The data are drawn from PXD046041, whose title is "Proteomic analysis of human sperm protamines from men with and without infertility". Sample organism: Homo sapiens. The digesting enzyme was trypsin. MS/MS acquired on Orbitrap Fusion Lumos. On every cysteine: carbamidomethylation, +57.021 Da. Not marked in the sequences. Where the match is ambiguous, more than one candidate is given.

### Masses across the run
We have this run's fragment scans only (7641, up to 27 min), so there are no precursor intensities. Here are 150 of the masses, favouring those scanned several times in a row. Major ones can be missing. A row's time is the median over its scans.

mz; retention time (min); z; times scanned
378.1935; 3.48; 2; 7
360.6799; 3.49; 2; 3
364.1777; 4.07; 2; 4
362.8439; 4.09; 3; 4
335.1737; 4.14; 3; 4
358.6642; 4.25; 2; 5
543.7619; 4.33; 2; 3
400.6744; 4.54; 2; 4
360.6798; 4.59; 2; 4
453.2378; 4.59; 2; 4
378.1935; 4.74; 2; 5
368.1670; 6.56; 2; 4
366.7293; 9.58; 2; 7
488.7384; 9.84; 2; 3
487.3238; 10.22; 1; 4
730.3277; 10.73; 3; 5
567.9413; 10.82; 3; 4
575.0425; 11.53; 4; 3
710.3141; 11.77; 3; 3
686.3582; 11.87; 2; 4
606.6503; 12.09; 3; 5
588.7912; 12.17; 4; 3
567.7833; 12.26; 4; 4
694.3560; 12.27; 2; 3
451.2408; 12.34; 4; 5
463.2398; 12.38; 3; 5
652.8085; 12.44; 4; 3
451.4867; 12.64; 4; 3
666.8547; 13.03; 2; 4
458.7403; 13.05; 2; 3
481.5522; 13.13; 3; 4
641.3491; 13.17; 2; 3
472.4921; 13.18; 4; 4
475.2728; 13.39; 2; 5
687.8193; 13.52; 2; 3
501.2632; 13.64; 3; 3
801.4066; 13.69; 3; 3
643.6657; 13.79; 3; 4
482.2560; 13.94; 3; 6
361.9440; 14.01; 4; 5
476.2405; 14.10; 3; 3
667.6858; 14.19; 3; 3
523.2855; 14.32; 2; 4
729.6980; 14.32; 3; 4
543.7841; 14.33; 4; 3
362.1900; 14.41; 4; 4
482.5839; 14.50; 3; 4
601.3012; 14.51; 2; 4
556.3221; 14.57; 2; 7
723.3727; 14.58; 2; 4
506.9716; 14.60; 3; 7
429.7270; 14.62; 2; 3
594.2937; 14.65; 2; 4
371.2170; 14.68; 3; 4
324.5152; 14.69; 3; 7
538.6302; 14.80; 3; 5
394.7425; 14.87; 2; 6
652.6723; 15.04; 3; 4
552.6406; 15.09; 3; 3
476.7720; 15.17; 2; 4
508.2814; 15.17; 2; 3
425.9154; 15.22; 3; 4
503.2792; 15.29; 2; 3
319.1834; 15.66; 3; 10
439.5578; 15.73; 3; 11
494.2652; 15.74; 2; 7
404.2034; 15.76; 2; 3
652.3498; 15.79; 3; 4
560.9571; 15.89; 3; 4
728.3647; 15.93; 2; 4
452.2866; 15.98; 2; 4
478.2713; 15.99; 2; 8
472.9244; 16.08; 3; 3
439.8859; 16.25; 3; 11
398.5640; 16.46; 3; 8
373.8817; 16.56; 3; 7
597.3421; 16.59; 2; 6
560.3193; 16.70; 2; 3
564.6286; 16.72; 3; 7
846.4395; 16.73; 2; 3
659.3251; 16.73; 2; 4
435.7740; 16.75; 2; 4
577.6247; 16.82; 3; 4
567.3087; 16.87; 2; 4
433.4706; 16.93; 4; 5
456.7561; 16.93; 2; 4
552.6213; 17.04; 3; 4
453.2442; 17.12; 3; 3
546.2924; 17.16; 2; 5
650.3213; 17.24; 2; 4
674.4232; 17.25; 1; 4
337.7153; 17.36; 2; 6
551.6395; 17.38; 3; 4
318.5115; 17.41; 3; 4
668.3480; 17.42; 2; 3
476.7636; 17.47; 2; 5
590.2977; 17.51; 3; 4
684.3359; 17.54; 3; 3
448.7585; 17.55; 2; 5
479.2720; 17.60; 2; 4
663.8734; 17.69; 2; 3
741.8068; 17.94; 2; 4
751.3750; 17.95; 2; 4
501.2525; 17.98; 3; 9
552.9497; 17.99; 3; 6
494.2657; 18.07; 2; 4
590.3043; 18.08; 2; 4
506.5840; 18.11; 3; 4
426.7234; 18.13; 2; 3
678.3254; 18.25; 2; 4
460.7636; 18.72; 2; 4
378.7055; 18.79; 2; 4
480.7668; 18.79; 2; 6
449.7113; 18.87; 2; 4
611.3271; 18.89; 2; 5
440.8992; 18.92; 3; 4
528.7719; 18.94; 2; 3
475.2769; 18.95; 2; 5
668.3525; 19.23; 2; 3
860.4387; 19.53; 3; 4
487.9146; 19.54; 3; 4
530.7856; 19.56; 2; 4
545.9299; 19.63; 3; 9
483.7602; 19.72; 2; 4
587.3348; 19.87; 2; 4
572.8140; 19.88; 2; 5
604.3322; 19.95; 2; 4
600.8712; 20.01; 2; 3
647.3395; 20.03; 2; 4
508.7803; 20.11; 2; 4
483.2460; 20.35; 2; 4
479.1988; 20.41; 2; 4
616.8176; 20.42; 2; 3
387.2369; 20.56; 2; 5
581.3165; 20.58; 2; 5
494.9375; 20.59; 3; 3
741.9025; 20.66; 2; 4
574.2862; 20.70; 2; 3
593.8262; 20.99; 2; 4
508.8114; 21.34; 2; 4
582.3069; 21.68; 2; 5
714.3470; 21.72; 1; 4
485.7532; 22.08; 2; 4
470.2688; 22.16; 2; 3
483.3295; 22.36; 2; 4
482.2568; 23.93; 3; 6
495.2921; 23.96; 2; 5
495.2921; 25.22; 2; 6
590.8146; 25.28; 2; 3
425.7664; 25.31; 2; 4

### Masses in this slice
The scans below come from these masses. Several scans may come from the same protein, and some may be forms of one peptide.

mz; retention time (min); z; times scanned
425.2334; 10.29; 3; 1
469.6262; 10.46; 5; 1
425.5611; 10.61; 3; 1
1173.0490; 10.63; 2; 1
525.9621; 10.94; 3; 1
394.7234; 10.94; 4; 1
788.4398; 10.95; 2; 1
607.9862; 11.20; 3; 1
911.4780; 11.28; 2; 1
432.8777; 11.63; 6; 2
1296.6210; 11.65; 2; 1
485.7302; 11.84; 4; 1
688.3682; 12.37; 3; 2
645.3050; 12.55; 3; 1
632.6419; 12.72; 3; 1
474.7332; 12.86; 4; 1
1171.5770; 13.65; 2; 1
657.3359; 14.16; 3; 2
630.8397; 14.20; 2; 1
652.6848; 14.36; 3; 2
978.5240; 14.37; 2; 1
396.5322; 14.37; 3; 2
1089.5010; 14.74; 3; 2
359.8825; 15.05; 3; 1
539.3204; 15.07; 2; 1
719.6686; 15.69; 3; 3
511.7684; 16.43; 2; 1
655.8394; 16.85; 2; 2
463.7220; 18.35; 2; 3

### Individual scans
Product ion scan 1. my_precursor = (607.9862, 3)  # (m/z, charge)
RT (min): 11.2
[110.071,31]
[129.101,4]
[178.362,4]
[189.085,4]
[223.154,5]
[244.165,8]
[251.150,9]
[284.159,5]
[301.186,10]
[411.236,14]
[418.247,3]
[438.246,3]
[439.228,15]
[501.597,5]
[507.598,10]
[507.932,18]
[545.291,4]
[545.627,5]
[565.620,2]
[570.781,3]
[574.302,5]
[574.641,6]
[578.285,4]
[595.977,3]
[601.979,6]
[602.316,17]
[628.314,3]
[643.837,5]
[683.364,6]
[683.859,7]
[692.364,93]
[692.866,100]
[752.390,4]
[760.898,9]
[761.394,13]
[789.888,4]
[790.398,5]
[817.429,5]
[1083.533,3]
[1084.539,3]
Candidates:
* TSLHPAHQDRLQHGPK - 99%
From: Semenogelin-2 (SEMG2, Q02383)
Ions assigned: 110.071 [imm. H] | 129.101 [y1-H2O] | 189.085 [b2] | 223.154 [internal LH-CO] | 244.165 [y2] | 251.150 [internal LH] | 284.159 [b3-H2O] | 301.186 [y3] | 411.236 [a4] | 418.247 [y7++] | 438.246 [y4] | 439.228 [b4] | 507.598 [y13+++] | 545.291 [y14+++] | 545.627 [y14+++ isotope] | 574.302 [y15+++] | 574.641 [y15+++ isotope] | 601.979 [p-H2O+++] | 602.316 [p-NH3+++] | 643.837 [y11++] | 683.364 [y12-H2O++] | 683.859 [b12-H2O++] | 692.364 [y12++] | 692.866 [b12++] | 752.390 [b13-H2O++] | 760.898 [y13++] | 761.394 [b13++] | 789.888 [b14++] | 817.429 [y14++]

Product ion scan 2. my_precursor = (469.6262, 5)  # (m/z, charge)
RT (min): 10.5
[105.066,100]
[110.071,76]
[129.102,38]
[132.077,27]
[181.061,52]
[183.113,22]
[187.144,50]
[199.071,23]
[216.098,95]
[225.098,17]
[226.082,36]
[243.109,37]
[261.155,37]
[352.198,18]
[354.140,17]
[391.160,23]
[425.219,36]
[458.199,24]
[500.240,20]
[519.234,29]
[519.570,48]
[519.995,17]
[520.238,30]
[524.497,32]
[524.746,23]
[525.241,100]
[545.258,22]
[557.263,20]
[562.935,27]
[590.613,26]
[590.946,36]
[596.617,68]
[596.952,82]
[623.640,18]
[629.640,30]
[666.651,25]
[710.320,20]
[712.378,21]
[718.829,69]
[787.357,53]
Candidates:
* SQNQVTIHSQDQEHGHKENK - 90%
From: Semenogelin-2 (SEMG2, Q02383)
Ions assigned: 110.071 [imm. H] | 129.102 [y1-H2O] | 199.071 [b2-NH3] | 216.098 [b2] | 225.098 [internal HS] | 243.109 [internal QN] | 261.155 [y2] | 352.198 [internal TIH] | 425.219 [y7++] | 458.199 [b4] | 525.241 [y13+++] | 545.258 [y9-NH3++] | 557.263 [b5] | 562.935 [y14+++] | 596.617 [y15+++] | 596.952 [y15+++ isotope] | 629.640 [y16+++] | 710.320 [y12-NH3++] | 712.378 [y6] | 718.829 [y12++] | 787.357 [y13++]

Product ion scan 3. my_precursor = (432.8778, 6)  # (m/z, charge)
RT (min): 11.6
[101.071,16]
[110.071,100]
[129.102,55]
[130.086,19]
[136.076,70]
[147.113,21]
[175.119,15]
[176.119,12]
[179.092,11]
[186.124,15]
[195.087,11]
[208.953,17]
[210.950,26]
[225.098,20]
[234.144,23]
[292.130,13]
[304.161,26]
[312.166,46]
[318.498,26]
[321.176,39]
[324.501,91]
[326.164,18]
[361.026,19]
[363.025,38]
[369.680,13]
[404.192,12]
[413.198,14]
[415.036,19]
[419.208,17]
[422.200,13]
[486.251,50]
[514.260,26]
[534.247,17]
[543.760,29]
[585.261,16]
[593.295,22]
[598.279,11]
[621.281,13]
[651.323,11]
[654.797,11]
Candidates:
* NSHQNKGHYQNVVDVREEHSSK - 90%
From: Semenogelin-2 (SEMG2, Q02383)
Ions assigned: 101.071 [imm. Q] | 110.071 [imm. H] | 129.102 [y1-H2O] | 130.086 [y1-NH3] | 136.076 [imm. Y] | 147.113 [y1] | 186.124 [internal KG] | 195.087 [internal GH] | 225.098 [b4-H2O++] | 234.144 [y2] | 292.130 [internal YQ] | 321.176 [y3] | 324.501 [y8+++] | 486.251 [y8++] | 514.260 [internal VREE] | 543.760 [y9++] | 593.295 [y10++] | 654.797 [b11++]

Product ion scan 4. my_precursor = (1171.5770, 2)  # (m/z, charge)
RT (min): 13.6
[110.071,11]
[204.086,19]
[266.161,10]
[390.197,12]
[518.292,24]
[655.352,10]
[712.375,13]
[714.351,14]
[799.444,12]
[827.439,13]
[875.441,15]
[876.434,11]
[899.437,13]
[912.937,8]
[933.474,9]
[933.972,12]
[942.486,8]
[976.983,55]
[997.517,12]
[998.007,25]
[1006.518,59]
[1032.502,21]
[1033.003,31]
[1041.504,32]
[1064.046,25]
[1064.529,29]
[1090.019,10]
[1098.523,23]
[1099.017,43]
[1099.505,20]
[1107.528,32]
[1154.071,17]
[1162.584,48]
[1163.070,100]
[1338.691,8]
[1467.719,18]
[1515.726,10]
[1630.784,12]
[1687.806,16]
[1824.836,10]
Candidates:
* SQN[+0.9840]QVRIPSQAQEYGHKENK - 90%
* SQNQ[+0.9840]VRIPSQAQEYGHKENK - 5%
The fragments leave the site open.
From: Semenogelin-2 (SEMG2, Q02383)
Ions assigned, assuming the first: 110.071 [imm. H] | 266.161 [internal HK] | 390.197 [y3] | 518.292 [y4] | 655.352 [y5] | 712.375 [y6] | 714.351 [b6] | 799.444 [a7] | 827.439 [b7] | 875.441 [y7] | 912.937 [b16++] | 933.474 [y16-H2O++] | 933.972 [y16-NH3++] | 942.486 [y16++] | 976.983 [b17++] | 997.517 [y17-H2O++] | 998.007 [y17-NH3++] | 1006.518 [y17++] | 1032.502 [b18-H2O++] | 1033.003 [b18-NH3++] | 1041.504 [b18++] | 1064.046 [y18++] | 1090.019 [b19-NH3++] | 1098.523 [b19++] | 1099.017 [b19++ isotope] | 1162.584 [p-H2O++] | 1163.070 [p-NH3++] | 1338.691 [b12] | 1467.719 [b13] | 1515.726 [y13] | 1630.784 [b14] | 1687.806 [b15] | 1824.836 [b16]

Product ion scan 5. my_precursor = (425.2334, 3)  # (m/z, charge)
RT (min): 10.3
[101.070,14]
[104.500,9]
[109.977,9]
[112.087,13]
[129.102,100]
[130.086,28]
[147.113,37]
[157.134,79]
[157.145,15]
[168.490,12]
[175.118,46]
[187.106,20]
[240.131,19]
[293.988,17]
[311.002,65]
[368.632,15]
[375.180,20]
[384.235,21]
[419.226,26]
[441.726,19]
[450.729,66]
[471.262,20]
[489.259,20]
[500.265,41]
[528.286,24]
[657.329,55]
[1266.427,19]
Candidates:
* RLNSGEKDVQK - 99%
From: Semenogelin-2 (SEMG2, Q02383)
Ions assigned: 101.070 [imm. Q] | 112.087 [imm. R-NH3] | 129.102 [y1-H2O] | 130.086 [y1-NH3] | 147.113 [y1] | 384.235 [b3] | 419.226 [p-H2O+++] | 441.726 [b8-H2O++] | 450.729 [b8++] | 471.262 [b4] | 489.259 [y4] | 500.265 [b9++] | 528.286 [b5] | 657.329 [b6]

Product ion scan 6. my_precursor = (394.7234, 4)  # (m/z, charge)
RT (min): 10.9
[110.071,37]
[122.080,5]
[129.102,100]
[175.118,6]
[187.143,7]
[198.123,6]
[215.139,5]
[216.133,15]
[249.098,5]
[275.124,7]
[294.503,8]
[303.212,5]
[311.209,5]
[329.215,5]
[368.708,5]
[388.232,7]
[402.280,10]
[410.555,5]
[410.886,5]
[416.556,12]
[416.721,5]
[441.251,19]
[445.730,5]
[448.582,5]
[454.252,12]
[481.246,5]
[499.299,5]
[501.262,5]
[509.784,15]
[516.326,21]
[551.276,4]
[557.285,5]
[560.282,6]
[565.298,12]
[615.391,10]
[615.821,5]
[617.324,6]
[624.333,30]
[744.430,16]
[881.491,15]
Candidates:
* SKLTQHHEVNVRK - 99%
From: Histone H1t (H1-6, P22492)
Ions assigned: 110.071 [imm. H] | 129.102 [y1-H2O] | 187.143 [internal LT-CO] | 198.123 [b2-H2O] | 215.139 [internal LT] | 216.133 [b2] | 275.124 [internal HH] | 294.503 [y7+++] | 303.212 [y2] | 311.209 [b3-H2O] | 329.215 [b3] | 402.280 [y3] | 416.556 [y10+++] | 416.721 [b7++] | 441.251 [y7++] | 454.252 [y11+++] | 481.246 [b8++] | 499.299 [y4-NH3] | 501.262 [y8-NH3++] | 509.784 [y8++] | 516.326 [y4] | 565.298 [y9-NH3++] | 615.391 [y5] | 615.821 [y10-NH3++] | 624.333 [y10++] | 744.430 [y6] | 881.491 [y7]

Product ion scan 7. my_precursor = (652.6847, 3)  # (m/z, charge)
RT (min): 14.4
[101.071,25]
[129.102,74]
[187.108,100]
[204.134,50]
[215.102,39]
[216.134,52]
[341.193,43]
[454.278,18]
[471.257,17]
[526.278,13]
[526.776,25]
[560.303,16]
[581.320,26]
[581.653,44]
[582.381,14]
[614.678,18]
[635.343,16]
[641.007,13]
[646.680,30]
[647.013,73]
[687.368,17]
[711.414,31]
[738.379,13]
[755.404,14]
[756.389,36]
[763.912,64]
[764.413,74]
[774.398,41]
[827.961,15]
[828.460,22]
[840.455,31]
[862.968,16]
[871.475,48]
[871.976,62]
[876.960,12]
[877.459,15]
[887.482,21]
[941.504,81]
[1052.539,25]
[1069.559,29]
Candidates:
* DVSKGSISIQTEEKIHGK - 99%
From: Semenogelin-2 (SEMG2, Q02383)
Ions assigned: 101.071 [imm. Q] | 129.102 [y1-H2O] | 187.108 [a2] | 204.134 [y2] | 215.102 [b2] | 216.134 [internal SK] | 341.193 [y3] | 454.278 [y4] | 471.257 [y8++] | 526.278 [y9-H2O++] | 526.776 [y9-NH3++] | 581.320 [y16+++] | 581.653 [y16+++ isotope] | 635.343 [y11++] | 646.680 [p-H2O+++] | 647.013 [p-NH3+++] | 687.368 [b7] | 711.414 [y6] | 755.404 [y14-NH3++] | 756.389 [b8-H2O] | 763.912 [y14++] | 764.413 [y14++ isotope] | 774.398 [b8] | 827.961 [y15++] | 828.460 [y15++ isotope] | 840.455 [y7] | 862.968 [y16-NH3++] | 871.475 [y16++] | 871.976 [y16++ isotope] | 876.960 [b16++] | 877.459 [b16++ isotope] | 887.482 [b9] | 941.504 [y8] | 1052.539 [y9-NH3] | 1069.559 [y9]

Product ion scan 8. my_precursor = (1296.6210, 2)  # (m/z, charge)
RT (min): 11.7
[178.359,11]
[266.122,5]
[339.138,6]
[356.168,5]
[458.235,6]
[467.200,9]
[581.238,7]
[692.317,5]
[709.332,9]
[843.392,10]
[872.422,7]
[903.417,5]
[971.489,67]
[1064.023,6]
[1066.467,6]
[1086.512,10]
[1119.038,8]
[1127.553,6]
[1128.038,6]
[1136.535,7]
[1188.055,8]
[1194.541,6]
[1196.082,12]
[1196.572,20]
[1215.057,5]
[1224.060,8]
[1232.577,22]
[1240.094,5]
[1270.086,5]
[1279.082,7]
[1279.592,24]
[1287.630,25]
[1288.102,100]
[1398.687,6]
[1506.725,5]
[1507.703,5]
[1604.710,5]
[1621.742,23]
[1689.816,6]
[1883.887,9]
Candidates:
* NSHQNKGHYQNVVDVREEHSSK - 99%
From: Semenogelin-2 (SEMG2, Q02383)
Ions assigned: 266.122 [internal HQ] | 339.138 [b3] | 458.235 [y4] | 467.200 [b4] | 581.238 [b5] | 692.317 [b6-NH3] | 709.332 [b6] | 872.422 [y7] | 903.417 [b8] | 971.489 [y8] | 1066.467 [b9] | 1086.512 [y9] | 1119.038 [y19-NH3++] | 1127.553 [y19++] | 1128.038 [b19-NH3++] | 1136.535 [b19++] | 1194.541 [b10] | 1196.082 [y20++] | 1215.057 [b21-NH3++] | 1287.630 [p-H2O++] | 1288.102 [p-NH3++] | 1398.687 [y12] | 1506.725 [b13] | 1604.710 [b14-NH3] | 1621.742 [b14] | 1689.816 [y14] | 1883.887 [y16]

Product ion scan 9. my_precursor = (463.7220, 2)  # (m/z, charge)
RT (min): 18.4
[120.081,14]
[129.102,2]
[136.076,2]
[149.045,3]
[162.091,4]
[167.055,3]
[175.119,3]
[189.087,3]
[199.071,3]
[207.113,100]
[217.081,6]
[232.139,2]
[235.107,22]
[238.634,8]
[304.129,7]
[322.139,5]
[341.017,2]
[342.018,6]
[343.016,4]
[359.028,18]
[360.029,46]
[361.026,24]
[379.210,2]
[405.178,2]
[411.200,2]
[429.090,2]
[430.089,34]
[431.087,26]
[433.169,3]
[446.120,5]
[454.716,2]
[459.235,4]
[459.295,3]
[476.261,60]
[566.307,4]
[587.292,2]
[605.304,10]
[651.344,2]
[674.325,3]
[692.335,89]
Candidates:
* SFSEPFGR - 99%
From: Myeloid leukemia factor 1 (MLF1, P58340)
Ions assigned: 120.081 [imm. F] | 175.119 [y1] | 189.087 [internal SE-CO] | 199.071 [internal SE-H2O] | 207.113 [a2] | 217.081 [internal SE] | 232.139 [y2] | 235.107 [b2] | 238.634 [y4++] | 304.129 [b3-H2O] | 322.139 [b3] | 379.210 [y3] | 411.200 [y7-H2O++] | 433.169 [b4-H2O] | 454.716 [p-H2O++] | 459.235 [y4-NH3] | 476.261 [y4] | 587.292 [y5-H2O] | 605.304 [y5] | 674.325 [y6-H2O] | 692.335 [y6]

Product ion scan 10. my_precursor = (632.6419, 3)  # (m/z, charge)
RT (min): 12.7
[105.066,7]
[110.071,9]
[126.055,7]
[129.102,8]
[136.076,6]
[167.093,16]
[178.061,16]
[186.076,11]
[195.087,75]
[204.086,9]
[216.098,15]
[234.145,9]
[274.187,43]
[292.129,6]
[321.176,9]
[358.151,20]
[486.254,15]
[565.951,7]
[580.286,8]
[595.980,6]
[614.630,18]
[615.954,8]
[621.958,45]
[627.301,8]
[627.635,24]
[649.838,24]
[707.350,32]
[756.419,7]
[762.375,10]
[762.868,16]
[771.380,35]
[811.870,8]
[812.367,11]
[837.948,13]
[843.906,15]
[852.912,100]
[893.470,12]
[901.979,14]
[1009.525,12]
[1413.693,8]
Candidates: no confident match

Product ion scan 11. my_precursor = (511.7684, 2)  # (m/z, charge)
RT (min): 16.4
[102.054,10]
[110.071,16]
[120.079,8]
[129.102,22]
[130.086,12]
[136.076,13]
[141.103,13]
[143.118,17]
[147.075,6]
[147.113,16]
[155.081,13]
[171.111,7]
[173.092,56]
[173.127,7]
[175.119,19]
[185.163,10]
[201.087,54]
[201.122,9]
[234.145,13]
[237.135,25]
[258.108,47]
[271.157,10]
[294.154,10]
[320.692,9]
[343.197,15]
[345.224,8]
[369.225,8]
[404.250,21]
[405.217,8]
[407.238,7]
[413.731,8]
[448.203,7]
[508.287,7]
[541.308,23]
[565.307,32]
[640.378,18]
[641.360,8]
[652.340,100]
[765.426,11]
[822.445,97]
Candidates:
* AEGLSGYAVR - 99%
From: Sperm microtubule inner protein 8 (SPMIP8, Q6URK8)
Ions assigned: 102.054 [imm. E] | 136.076 [imm. Y] | 143.118 [internal GL-CO] | 171.111 [internal GL] | 173.092 [a2] | 173.127 [internal LS-CO] | 175.119 [y1] | 201.087 [b2] | 201.122 [internal LS] | 258.108 [b3] | 345.224 [y3] | 508.287 [y4] | 565.307 [y5] | 652.340 [y6] | 765.426 [y7] | 822.445 [y8]

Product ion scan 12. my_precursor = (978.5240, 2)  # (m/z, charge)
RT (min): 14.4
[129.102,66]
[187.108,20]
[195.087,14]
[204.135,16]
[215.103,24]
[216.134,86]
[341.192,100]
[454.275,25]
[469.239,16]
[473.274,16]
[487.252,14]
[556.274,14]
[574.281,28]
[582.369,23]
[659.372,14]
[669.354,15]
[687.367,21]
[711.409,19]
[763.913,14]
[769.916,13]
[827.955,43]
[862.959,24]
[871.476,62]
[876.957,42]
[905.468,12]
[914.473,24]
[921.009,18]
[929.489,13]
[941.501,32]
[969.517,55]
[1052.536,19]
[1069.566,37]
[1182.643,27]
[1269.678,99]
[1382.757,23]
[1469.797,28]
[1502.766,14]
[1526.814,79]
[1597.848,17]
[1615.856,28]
Same neutral mass as scan 7, in a different charge state and at about the same time. The peaks in common include scan 7's y3, y4, y6, y8, y9, y14++, y15++ and y16++.
Candidates:
* DVSKGSISIQTEEKIHGK - 99%
From: Semenogelin-2 (SEMG2, Q02383)
Ions assigned: 129.102 [y1-H2O] | 187.108 [a2] | 195.087 [internal HG] | 204.135 [y2] | 215.103 [b2] | 216.134 [internal SK] | 341.192 [y3] | 454.275 [y4] | 469.239 [b5-H2O] | 487.252 [b5] | 556.274 [b6-H2O] | 574.281 [b6] | 582.369 [y5] | 659.372 [a7] | 669.354 [b7-H2O] | 687.367 [b7] | 711.409 [y6] | 763.913 [y14++] | 827.955 [y15++] | 862.959 [y16-NH3++] | 871.476 [y16++] | 876.957 [b16++] | 905.468 [b17++] | 921.009 [y17++] | 941.501 [y8] | 969.517 [p-H2O++] | 1052.536 [y9-NH3] | 1069.566 [y9] | 1182.643 [y10] | 1269.678 [y11] | 1382.757 [y12] | 1469.797 [y13] | 1502.766 [b14] | 1526.814 [y14] | 1597.848 [b15-H2O] | 1615.856 [b15]

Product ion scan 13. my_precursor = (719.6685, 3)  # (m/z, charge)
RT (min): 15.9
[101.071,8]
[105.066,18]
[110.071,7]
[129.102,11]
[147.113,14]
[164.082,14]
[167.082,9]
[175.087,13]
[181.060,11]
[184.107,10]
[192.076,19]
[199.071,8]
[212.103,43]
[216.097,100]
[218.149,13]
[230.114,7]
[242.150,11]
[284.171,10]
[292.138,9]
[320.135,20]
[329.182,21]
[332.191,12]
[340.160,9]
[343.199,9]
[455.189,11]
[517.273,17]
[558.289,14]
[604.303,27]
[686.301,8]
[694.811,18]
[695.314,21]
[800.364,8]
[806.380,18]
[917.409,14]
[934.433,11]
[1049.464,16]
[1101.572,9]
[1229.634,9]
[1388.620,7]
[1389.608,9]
Candidates:
* SQIQTPNPNQDQW[+15.9949]SGQNAK - 90%
From: Semenogelin-2 (SEMG2, Q02383)
Ions assigned: 101.071 [imm. Q] | 129.102 [y1-H2O] | 147.113 [y1] | 184.107 [internal PN-CO] | 199.071 [b2-NH3] | 212.103 [internal PN] | 216.097 [b2] | 218.149 [y2] | 230.114 [internal QT] | 242.150 [internal QI] | 329.182 [b3] | 332.191 [y3] | 340.160 [internal PNQ] | 343.199 [internal IQT] | 455.189 [internal PNQD] | 517.273 [y5] | 558.289 [b5] | 604.303 [y6] | 686.301 [y12-NH3++] | 694.811 [y12++] | 695.314 [y12++ isotope] | 800.364 [y14++] | 806.380 [y7] | 917.409 [y8-NH3] | 934.433 [y8] | 1049.464 [y9] | 1388.620 [y12]

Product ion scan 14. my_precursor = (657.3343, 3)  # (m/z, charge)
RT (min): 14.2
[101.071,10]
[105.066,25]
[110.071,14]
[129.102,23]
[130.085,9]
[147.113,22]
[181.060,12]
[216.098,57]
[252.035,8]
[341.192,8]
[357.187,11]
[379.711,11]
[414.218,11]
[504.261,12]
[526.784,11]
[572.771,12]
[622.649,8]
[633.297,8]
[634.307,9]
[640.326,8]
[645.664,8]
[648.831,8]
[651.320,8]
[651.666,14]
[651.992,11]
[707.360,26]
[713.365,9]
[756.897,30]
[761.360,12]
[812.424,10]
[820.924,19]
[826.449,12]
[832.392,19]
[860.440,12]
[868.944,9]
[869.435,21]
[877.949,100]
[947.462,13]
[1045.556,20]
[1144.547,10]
Candidates:
* SQNQVRIPSQAQEYGHK - 99%
From: Semenogelin-2 (SEMG2, Q02383)
Ions assigned: 101.071 [imm. Q] | 110.071 [imm. H] | 129.102 [y1-H2O] | 130.085 [y1-NH3] | 147.113 [y1] | 216.098 [b2] | 341.192 [y3] | 357.187 [b6++] | 504.261 [y4] | 572.771 [y10++] | 633.297 [y5] | 651.320 [p-H2O+++] | 707.360 [y12++] | 713.365 [b6] | 756.897 [y13++] | 761.360 [y6] | 820.924 [y14++] | 826.449 [b7] | 832.392 [y7] | 868.944 [y15-H2O++] | 869.435 [y15-NH3++] | 877.949 [y15++] | 1144.547 [y10]

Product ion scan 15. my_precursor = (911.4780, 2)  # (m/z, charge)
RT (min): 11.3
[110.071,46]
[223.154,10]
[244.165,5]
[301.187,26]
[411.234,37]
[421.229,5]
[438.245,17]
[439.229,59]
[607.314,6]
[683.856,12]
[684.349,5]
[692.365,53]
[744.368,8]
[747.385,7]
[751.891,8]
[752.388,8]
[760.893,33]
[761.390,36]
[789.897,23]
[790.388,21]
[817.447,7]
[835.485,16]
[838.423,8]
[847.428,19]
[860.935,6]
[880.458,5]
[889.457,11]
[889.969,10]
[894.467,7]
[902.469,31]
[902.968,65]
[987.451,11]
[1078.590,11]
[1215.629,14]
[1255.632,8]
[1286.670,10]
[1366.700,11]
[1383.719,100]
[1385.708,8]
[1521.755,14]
The same neutral mass as scan 1, at another charge and at about the same time. Shared peaks include scan 1's b4, b13++, b14++, y2, y3, y4, y12++ and y13++.
Candidates:
* TSLHPAHQDRLQHGPK - 99%
From: Semenogelin-2 (SEMG2, Q02383)
Ions assigned: 110.071 [imm. H] | 244.165 [y2] | 301.187 [y3] | 411.234 [a4] | 438.245 [y4] | 439.229 [b4] | 607.314 [b6] | 683.856 [b12-H2O++] | 684.349 [b12-NH3++] | 692.365 [y12++] | 744.368 [b7] | 751.891 [y13-H2O++] | 752.388 [b13-H2O++] | 760.893 [y13++] | 761.390 [b13++] | 789.897 [b14++] | 835.485 [y7] | 838.423 [b15++] | 902.469 [p-H2O++] | 902.968 [p-NH3++] | 987.451 [b9] | 1215.629 [y10] | 1286.670 [y11] | 1366.700 [b12-H2O] | 1383.719 [y12] | 1521.755 [b13]

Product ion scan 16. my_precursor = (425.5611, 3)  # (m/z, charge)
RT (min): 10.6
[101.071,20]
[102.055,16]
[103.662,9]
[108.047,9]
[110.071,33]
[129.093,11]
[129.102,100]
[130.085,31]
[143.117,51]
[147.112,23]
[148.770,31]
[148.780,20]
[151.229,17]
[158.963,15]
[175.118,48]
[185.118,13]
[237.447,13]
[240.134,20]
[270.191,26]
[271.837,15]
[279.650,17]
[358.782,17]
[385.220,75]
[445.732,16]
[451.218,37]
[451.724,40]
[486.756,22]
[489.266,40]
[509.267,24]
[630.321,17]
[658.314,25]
Against scan 5, the neutral mass is about 0.98 Da heavier. The peaks in common include scan 5's y1 and y4. Shifted by that mass, divided by the ion's charge: that scan's b3 to 385.220, b6 to 658.314, b8++ to 451.218.
Candidates:
* RLN[+0.9840]SGEKDVQK - 99%
From: Semenogelin-2 (SEMG2, Q02383)
Ions assigned: 101.071 [imm. Q] | 102.055 [imm. E] | 129.102 [y1-H2O] | 130.085 [y1-NH3] | 147.112 [y1] | 270.191 [b2] | 385.220 [b3] | 445.732 [y8++] | 451.218 [b8++] | 451.724 [b8++ isotope] | 489.266 [y4] | 630.321 [a6] | 658.314 [b6]

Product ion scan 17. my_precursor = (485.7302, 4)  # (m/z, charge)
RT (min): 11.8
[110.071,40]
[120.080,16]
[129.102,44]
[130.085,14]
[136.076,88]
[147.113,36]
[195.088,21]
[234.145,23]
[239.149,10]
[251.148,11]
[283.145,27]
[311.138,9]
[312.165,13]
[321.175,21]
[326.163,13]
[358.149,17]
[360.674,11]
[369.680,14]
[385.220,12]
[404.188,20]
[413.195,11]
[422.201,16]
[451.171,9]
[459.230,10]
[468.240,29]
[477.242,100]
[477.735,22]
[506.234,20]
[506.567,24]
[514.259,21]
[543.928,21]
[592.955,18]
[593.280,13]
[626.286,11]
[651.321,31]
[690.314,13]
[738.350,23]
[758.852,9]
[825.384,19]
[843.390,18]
Candidates: not identified

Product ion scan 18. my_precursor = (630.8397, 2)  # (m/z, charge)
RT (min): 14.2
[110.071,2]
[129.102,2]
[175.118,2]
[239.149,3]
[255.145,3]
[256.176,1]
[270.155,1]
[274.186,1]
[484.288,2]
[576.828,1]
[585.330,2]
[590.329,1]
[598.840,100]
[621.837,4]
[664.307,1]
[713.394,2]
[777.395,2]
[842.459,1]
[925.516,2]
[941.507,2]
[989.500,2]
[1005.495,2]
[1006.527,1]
Candidates:
* VRVELSTGM[+15.9949]PR - 99%
From: Serine/arginine-rich splicing factor 7 (SRSF7, Q16629)
Ions assigned: 175.118 [y1] | 239.149 [b2-NH3] | 255.145 [y2-NH3] | 256.176 [b2] | 484.288 [b4] | 598.840 [p-CH4SO++] | 621.837 [p-H2O++] | 664.307 [y6] | 713.394 [y7-CH4SO] | 777.395 [y7] | 842.459 [b8] | 941.507 [y9-CH4SO] | 989.500 [b9] | 1005.495 [y9]

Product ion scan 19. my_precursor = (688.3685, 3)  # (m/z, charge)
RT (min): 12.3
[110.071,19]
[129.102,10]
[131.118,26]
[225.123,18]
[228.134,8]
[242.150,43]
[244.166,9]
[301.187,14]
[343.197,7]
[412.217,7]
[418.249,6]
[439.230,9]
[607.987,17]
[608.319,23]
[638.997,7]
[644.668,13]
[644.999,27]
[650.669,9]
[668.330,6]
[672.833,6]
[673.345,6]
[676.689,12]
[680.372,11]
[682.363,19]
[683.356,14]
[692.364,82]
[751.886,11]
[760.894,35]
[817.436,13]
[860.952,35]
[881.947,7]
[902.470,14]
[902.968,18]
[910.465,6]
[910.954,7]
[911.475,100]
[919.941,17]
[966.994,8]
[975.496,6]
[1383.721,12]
Relative to scan 15, the neutral mass is about 241.14 Da heavier. Recurring here: that scan's y2, y3, y12, y12++ and y13++. Shifted by that mass, divided by the ion's charge: that scan's b4 to 680.372 (b6 here), b14++ to 910.465 (b16++ here).
Candidates:
* LQTSLHPAHQDRLQHGPK - 99%
From: Semenogelin-2 (SEMG2, Q02383)
Ions assigned: 110.071 [imm. H] | 129.102 [y1-H2O] | 225.123 [b2-NH3] | 242.150 [b2] | 244.166 [y2] | 301.187 [y3] | 343.197 [b3] | 412.217 [b4-H2O] | 418.249 [y7++] | 439.230 [internal TSLH] | 607.987 [y16+++] | 608.319 [y10++] | 650.669 [y17+++] | 680.372 [b6] | 682.363 [p-H2O+++] | 683.356 [y12-H2O++] | 692.364 [y12++] | 751.886 [y13-H2O++] | 760.894 [y13++] | 817.436 [y14++] | 860.952 [y15++] | 902.470 [y16-H2O++] | 902.968 [y16-NH3++] | 910.465 [b16++] | 911.475 [y16++] | 966.994 [y17-NH3++] | 975.496 [y17++] | 1383.721 [y12]

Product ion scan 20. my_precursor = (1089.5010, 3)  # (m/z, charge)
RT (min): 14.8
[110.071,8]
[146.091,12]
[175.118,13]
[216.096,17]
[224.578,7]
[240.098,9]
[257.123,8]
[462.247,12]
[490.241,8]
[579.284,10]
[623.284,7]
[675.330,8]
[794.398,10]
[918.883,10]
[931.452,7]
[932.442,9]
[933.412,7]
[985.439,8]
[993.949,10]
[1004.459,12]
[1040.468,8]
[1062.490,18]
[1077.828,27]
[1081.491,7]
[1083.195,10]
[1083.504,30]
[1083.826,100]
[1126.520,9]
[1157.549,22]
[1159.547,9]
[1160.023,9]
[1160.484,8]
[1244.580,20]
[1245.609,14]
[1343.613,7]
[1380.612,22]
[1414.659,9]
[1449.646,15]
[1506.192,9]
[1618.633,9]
Candidates:
* QQLHGQEQGHHGQEEQ[+0.9840]GLSPEHVEVYER - 45%
* QQLHGQEQGHHGQ[+0.9840]EEQGLSPEHVEVYER - 35%
The fragments leave the site open.
From: Protamine-2 (PRM2, P04554), if the peptide is right
Ions assigned, assuming the first: 110.071 [imm. H] | 175.118 [y1] | 240.098 [b2-NH3] | 257.123 [b2] | 490.241 [b4-NH3] | 579.284 [y9++] | 675.330 [b6-NH3] | 794.398 [y6] | 931.452 [y7] | 985.439 [y17-NH3++] | 993.949 [y17++] | 1062.490 [y18++] | 1083.504 [p-H2O+++] | 1083.826 [p-NH3+++] | 1126.520 [b10-NH3] | 1157.549 [y9] | 1160.023 [b21-NH3++] | 1244.580 [y10] | 1343.613 [y23-NH3++] | 1380.612 [y24++]

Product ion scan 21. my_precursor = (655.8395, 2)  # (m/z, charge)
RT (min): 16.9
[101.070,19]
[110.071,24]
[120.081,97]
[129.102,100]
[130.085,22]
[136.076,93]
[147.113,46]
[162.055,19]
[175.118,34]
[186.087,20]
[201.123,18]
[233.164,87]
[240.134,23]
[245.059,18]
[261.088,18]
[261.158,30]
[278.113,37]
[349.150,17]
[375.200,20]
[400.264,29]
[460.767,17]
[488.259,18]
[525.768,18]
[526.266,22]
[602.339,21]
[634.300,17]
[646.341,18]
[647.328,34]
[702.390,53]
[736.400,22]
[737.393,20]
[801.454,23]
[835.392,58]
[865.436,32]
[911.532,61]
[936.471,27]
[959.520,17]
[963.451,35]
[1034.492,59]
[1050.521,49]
Candidates:
* FLNAEN[+0.9840]AQKFK - 50%
* FLNAENAQ[+0.9840]KFK - 40%
The fragments leave the site open.
From: Ran-specific GTPase-activating protein (RANBP1, P43487)
Ions assigned, assuming the first: 101.070 [imm. Q] | 120.081 [imm. F] | 129.102 [y1-H2O] | 130.085 [y1-NH3] | 147.113 [y1] | 233.164 [a2] | 261.158 [b2] | 375.200 [b3] | 525.768 [y9++] | 526.266 [y9++ isotope] | 647.328 [p-NH3++] | 736.400 [y6] | 865.436 [y7] | 936.471 [y8] | 1050.521 [y9]

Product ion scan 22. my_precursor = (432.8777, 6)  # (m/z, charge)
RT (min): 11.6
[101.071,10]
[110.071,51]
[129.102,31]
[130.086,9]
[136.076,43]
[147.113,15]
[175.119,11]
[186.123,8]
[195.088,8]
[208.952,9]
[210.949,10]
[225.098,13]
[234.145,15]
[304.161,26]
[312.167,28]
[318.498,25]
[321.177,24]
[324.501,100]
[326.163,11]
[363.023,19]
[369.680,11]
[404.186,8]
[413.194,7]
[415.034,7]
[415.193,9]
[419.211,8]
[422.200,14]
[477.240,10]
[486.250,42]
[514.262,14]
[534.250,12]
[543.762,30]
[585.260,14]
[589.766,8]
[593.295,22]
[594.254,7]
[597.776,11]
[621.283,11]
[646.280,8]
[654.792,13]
The same precursor as scan 3 and at about the same time. The peaks in common include that scan's b11++, y1, y2, y3, y8++, y8+++, y9++ and y10++.
Candidates:
* NSHQNKGHYQNVVDVREEHSSK - 90%
From: Semenogelin-2 (SEMG2, Q02383)
Ions assigned: 101.071 [imm. Q] | 110.071 [imm. H] | 129.102 [y1-H2O] | 130.086 [y1-NH3] | 136.076 [imm. Y] | 147.113 [y1] | 186.123 [internal KG] | 195.088 [internal GH] | 225.098 [b4-H2O++] | 234.145 [y2] | 321.177 [y3] | 324.501 [y8+++] | 415.193 [internal REE] | 477.240 [y8-H2O++] | 486.250 [y8++] | 514.262 [internal VREE] | 543.762 [y9++] | 593.295 [y10++] | 597.776 [b10++] | 646.280 [b11-NH3++] | 654.792 [b11++]

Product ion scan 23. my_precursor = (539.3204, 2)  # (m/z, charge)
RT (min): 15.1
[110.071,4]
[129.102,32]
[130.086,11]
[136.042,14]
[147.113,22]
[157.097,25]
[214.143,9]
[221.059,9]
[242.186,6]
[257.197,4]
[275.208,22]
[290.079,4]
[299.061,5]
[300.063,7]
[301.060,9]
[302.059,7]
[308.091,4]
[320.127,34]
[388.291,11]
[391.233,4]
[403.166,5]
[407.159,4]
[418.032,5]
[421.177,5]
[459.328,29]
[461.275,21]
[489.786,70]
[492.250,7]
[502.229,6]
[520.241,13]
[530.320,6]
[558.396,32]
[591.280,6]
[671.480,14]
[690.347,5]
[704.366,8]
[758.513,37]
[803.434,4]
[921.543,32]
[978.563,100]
Candidates:
* VGM[+31.9898]SLVALKK - 90%
From: Histone H1t (H1-6, P22492)
Ions assigned: 129.102 [a2] | 130.086 [y1-NH3] | 147.113 [y1] | 157.097 [b2] | 221.059 [internal GM[+31.9898]] | 242.186 [internal LK] | 257.197 [y2-H2O] | 275.208 [y2] | 290.079 [internal GM[+31.9898]S-H2O] | 308.091 [internal GM[+31.9898]S] | 320.127 [b3] | 388.291 [y3] | 407.159 [b4] | 421.177 [internal GM[+31.9898]SL] | 459.328 [y4] | 461.275 [y8++] | 489.786 [y9++] | 492.250 [a5] | 502.229 [b5-H2O] | 520.241 [b5] | 530.320 [p-H2O++] | 558.396 [y5] | 671.480 [y6] | 690.347 [b7] | 758.513 [y7] | 803.434 [b8] | 921.543 [y8] | 978.563 [y9]

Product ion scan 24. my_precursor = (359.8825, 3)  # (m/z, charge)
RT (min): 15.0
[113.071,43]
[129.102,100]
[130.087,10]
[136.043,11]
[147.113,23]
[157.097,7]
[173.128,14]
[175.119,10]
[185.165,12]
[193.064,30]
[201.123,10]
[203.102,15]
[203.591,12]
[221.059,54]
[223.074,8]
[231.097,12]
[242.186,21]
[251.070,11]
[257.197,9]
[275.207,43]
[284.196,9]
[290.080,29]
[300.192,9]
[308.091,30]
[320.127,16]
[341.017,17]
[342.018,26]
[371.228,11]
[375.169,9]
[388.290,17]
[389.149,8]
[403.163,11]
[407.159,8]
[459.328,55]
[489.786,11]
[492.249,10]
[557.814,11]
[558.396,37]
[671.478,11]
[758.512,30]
Same neutral mass as scan 23, at another charge and at about the same time. Shared peaks include scan 23's y1, y2, y3, y4, y5, y6, y7 and y9++.
Candidates:
* VGM[+31.9898]SLVALKK - 90%
From: Histone H1t (H1-6, P22492)
Ions assigned: 129.102 [a2] | 130.087 [y1-NH3] | 147.113 [y1] | 157.097 [b2] | 173.128 [internal SL-CO] | 193.064 [internal GM[+31.9898]-CO] | 201.123 [internal SL] | 221.059 [internal GM[+31.9898]] | 223.074 [internal M[+31.9898]S-CO] | 242.186 [internal LK] | 251.070 [internal M[+31.9898]S] | 257.197 [y2-H2O] | 275.207 [y2] | 284.196 [internal LVA] | 290.080 [internal GM[+31.9898]S-H2O] | 300.192 [internal SLV] | 308.091 [internal GM[+31.9898]S] | 320.127 [b3] | 371.228 [internal SLVA] | 388.290 [y3] | 389.149 [b4-H2O] | 407.159 [b4] | 459.328 [y4] | 489.786 [y9++] | 558.396 [y5] | 671.478 [y6] | 758.512 [y7]

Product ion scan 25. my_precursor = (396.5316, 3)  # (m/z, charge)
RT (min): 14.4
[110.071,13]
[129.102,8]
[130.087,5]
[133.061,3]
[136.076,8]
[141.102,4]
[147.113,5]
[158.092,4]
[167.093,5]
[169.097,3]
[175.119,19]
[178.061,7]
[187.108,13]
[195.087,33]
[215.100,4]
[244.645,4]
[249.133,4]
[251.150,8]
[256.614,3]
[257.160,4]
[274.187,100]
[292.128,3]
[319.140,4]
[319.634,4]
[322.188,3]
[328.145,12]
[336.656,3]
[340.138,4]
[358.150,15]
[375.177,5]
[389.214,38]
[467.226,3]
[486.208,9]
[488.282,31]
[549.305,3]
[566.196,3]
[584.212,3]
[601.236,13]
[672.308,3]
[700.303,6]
Candidates:
* GHYQN[+0.9840]VVDVR - 95%
From: Semenogelin-2 (SEMG2, Q02383)
Ions assigned: 110.071 [imm. H] | 136.076 [imm. Y] | 158.092 [y1-NH3] | 167.093 [a2] | 175.119 [y1] | 187.108 [internal N[+0.9840]V-CO] | 195.087 [b2] | 215.100 [internal N[+0.9840]V] | 244.645 [y4++] | 257.160 [y2-NH3] | 274.187 [y2] | 292.128 [internal YQ] | 340.138 [b3-H2O] | 358.150 [b3] | 389.214 [y3] | 486.208 [b4] | 488.282 [y4] | 584.212 [b5-NH3] | 601.236 [b5] | 672.308 [a6] | 700.303 [b6]

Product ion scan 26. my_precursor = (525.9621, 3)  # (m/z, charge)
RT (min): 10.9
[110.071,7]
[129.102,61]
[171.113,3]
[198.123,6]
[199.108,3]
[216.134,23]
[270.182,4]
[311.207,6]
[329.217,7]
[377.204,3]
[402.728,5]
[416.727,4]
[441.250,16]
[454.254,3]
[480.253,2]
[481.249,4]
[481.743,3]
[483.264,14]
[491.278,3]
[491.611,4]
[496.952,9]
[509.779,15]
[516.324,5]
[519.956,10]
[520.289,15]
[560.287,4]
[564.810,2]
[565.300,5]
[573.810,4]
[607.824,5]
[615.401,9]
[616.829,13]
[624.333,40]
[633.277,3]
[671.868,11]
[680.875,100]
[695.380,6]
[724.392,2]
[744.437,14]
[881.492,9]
The same neutral mass as scan 6, in a different charge state and at about the same time. Shared peaks include that scan's b8++, y4, y6, y7, y7++, y8++, y10++ and y11+++.
Candidates:
* SKLTQHHEVNVRK - 99%
From: Histone H1t (H1-6, P22492)
Ions assigned: 110.071 [imm. H] | 129.102 [y1-H2O] | 198.123 [b2-H2O] | 199.108 [b2-NH3] | 216.134 [b2] | 311.207 [b3-H2O] | 329.217 [b3] | 416.727 [b7++] | 441.250 [y7++] | 454.254 [y11+++] | 480.253 [internal LTQH] | 481.249 [b8++] | 496.952 [y12+++] | 509.779 [y8++] | 516.324 [y4] | 519.956 [p-H2O+++] | 520.289 [p-NH3+++] | 564.810 [y9-H2O++] | 565.300 [y9-NH3++] | 573.810 [y9++] | 624.333 [y10++] | 671.868 [y11-H2O++] | 680.875 [y11++] | 695.380 [b6] | 744.437 [y6] | 881.492 [y7]

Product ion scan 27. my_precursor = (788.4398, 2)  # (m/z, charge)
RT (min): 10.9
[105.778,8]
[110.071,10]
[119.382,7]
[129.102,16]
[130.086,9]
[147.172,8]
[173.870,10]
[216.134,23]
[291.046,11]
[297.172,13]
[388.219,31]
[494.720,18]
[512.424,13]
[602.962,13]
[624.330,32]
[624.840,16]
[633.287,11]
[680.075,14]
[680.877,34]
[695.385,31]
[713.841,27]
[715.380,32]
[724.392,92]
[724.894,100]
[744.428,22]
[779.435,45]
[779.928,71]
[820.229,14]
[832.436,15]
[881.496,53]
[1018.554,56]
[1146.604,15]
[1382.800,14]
Same neutral mass as scan 6, at another charge and at about the same time. The peaks in common include scan 6's b2, y6, y7 and y10++.
Candidates:
* SKLTQHHEVNVRK - 98%
From: Histone H1t (H1-6, P22492)
Ions assigned: 110.071 [imm. H] | 129.102 [y1-H2O] | 130.086 [y1-NH3] | 216.134 [b2] | 624.330 [y10++] | 680.877 [y11++] | 695.385 [b6] | 715.380 [b12++] | 744.428 [y6] | 779.435 [p-H2O++] | 779.928 [p-NH3++] | 832.436 [b7] | 881.496 [y7] | 1018.554 [y8] | 1146.604 [y9]

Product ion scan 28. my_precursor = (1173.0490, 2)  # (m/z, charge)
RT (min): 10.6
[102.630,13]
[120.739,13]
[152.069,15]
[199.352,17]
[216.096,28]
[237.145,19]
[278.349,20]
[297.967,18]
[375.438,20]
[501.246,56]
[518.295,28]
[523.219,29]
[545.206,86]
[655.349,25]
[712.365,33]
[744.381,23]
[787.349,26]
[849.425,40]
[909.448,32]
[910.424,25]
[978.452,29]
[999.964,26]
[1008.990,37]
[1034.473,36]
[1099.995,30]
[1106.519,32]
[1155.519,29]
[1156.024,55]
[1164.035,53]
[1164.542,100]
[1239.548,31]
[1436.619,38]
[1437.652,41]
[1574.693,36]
Candidates:
* SQNQVTIHSQ[+0.9840]DQEHGHKENK - 40%
* SQN[+0.9840]QVTIHSQDQEHGHKENK - 35%
* SQNQ[+0.9840]VTIHSQDQEHGHKENK - 20%
The fragments leave the site open.
From: Semenogelin-2 (SEMG2, Q02383)
Ions assigned, assuming the first: 216.096 [b2] | 518.295 [y4] | 655.349 [y5] | 712.365 [y6] | 849.425 [y7] | 978.452 [b17++] | 999.964 [y17-NH3++] | 1034.473 [b18-NH3++] | 1099.995 [b19++] | 1106.519 [y9] | 1164.035 [p-H2O++] | 1164.542 [p-NH3++] | 1239.548 [b11] | 1437.652 [y12] | 1574.693 [y13]

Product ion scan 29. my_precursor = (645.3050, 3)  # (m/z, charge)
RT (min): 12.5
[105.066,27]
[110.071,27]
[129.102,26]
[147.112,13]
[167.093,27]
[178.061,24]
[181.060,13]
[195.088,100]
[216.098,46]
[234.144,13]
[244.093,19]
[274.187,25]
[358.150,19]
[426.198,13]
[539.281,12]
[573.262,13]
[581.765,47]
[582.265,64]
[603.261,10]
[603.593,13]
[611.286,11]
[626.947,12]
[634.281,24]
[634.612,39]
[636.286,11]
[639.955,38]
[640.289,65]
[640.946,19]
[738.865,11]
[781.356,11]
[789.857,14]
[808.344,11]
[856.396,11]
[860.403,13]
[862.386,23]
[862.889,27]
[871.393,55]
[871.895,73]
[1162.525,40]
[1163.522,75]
Candidates:
* SQNQVTIPSQDQ[+0.9840]EHGHK - 25%
* SQNQVTIPSQ[+0.9840]DQEHGHK - 20%
The fragments leave the site open.
From: Semenogelin-2 (SEMG2, Q02383), if the peptide is right
Ions assigned, assuming the first: 110.071 [imm. H] | 129.102 [y1-H2O] | 147.112 [y1] | 216.098 [b2] | 573.262 [y10-H2O++] | 582.265 [y10++] | 738.865 [y13++] | 1163.522 [y10]

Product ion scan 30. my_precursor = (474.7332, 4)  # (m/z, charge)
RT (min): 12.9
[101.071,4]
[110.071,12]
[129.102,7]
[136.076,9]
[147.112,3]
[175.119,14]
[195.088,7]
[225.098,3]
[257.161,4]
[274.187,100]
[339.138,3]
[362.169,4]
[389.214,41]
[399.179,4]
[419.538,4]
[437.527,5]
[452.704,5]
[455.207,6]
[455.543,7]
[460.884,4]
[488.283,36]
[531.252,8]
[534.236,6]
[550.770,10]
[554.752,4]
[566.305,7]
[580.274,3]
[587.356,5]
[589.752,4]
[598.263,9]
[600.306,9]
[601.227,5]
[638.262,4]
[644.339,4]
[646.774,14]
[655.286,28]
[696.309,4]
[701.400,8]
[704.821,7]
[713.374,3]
Candidates:
* NSHQN[+0.9840]KGHYQNVVDVR - 40%
* N[+0.9840]SHQNKGHYQNVVDVR - 35%
* NSHQ[+0.9840]NKGHYQNVVDVR - 20%
The fragments leave the site open.
From: Semenogelin-2 (SEMG2, Q02383)
Ions assigned, assuming the first: 101.071 [imm. Q] | 110.071 [imm. H] | 136.076 [imm. Y] | 175.119 [y1] | 195.088 [internal GH] | 225.098 [b4-H2O++] | 257.161 [y2-NH3] | 274.187 [y2] | 339.138 [b3] | 389.214 [y3] | 399.179 [b10+++] | 452.704 [b8++] | 488.283 [y4] | 534.236 [b9++] | 587.356 [y5] | 589.752 [b10-NH3++] | 598.263 [b10++] | 646.774 [b11-NH3++] | 655.286 [b11++] | 696.309 [b12-NH3++] | 701.400 [y6] | 704.821 [b12++]

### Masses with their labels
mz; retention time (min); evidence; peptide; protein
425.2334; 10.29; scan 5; RLNSGEKDVQK; SEMG2
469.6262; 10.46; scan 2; SQNQVTIHSQDQEHGHKENK; SEMG2
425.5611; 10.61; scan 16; RLN[+0.9840]SGEKDVQK; SEMG2
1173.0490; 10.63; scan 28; SQNQVTIHSQ[+0.9840]DQEHGHKENK (site uncertain); SEMG2
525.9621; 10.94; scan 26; SKLTQHHEVNVRK; H1-6
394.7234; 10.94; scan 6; SKLTQHHEVNVRK; H1-6
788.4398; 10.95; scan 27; SKLTQHHEVNVRK; H1-6
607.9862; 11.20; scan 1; TSLHPAHQDRLQHGPK; SEMG2
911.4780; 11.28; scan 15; TSLHPAHQDRLQHGPK; SEMG2
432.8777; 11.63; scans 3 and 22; NSHQNKGHYQNVVDVREEHSSK; SEMG2
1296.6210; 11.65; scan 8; NSHQNKGHYQNVVDVREEHSSK; SEMG2
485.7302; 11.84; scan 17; not assigned; -
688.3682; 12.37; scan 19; LQTSLHPAHQDRLQHGPK; SEMG2
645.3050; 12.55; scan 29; SQNQVTIPSQDQ[+0.9840]EHGHK (only a guess); SEMG2, if the peptide is right
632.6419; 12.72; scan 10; not assigned; -
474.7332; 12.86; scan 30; NSHQN[+0.9840]KGHYQNVVDVR (site uncertain); SEMG2
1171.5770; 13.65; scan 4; SQN[+0.9840]QVRIPSQAQEYGHKENK (site uncertain); SEMG2
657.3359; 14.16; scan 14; SQNQVRIPSQAQEYGHK; SEMG2
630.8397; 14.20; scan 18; VRVELSTGM[+15.9949]PR; SRSF7
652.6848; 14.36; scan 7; DVSKGSISIQTEEKIHGK; SEMG2
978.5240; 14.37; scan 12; DVSKGSISIQTEEKIHGK; SEMG2
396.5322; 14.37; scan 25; GHYQN[+0.9840]VVDVR; SEMG2
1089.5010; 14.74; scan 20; QQLHGQEQGHHGQEEQ[+0.9840]GLSPEHVEVYER (only a guess); PRM2, if the peptide is right
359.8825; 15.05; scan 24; VGM[+31.9898]SLVALKK; H1-6
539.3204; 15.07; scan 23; VGM[+31.9898]SLVALKK; H1-6
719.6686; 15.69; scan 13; SQIQTPNPNQDQW[+15.9949]SGQNAK; SEMG2
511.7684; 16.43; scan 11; AEGLSGYAVR; SPMIP8
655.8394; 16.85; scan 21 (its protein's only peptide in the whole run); FLNAEN[+0.9840]AQKFK (site uncertain); RANBP1 (rests on one peptide)
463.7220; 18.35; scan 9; SFSEPFGR; MLF1

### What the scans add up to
- Scans 1, 2, 3, 4, 5, 7, 8, 12, 13, 14, 15, 16, 19, 22, 25, 28 and 30: 11 peptides of Semenogelin-2 (SEMG2, Q02383). These scans cover residues 212-251, 308-345, 386-405, 417-427 and 506-524 of its 582 residues. Scan 29 may belong here too.
- Scans 6, 23, 24, 26 and 27: 2 peptides of Histone H1t (H1-6, P22492). These scans cover residues 59-68 and 190-202 of its 207 residues.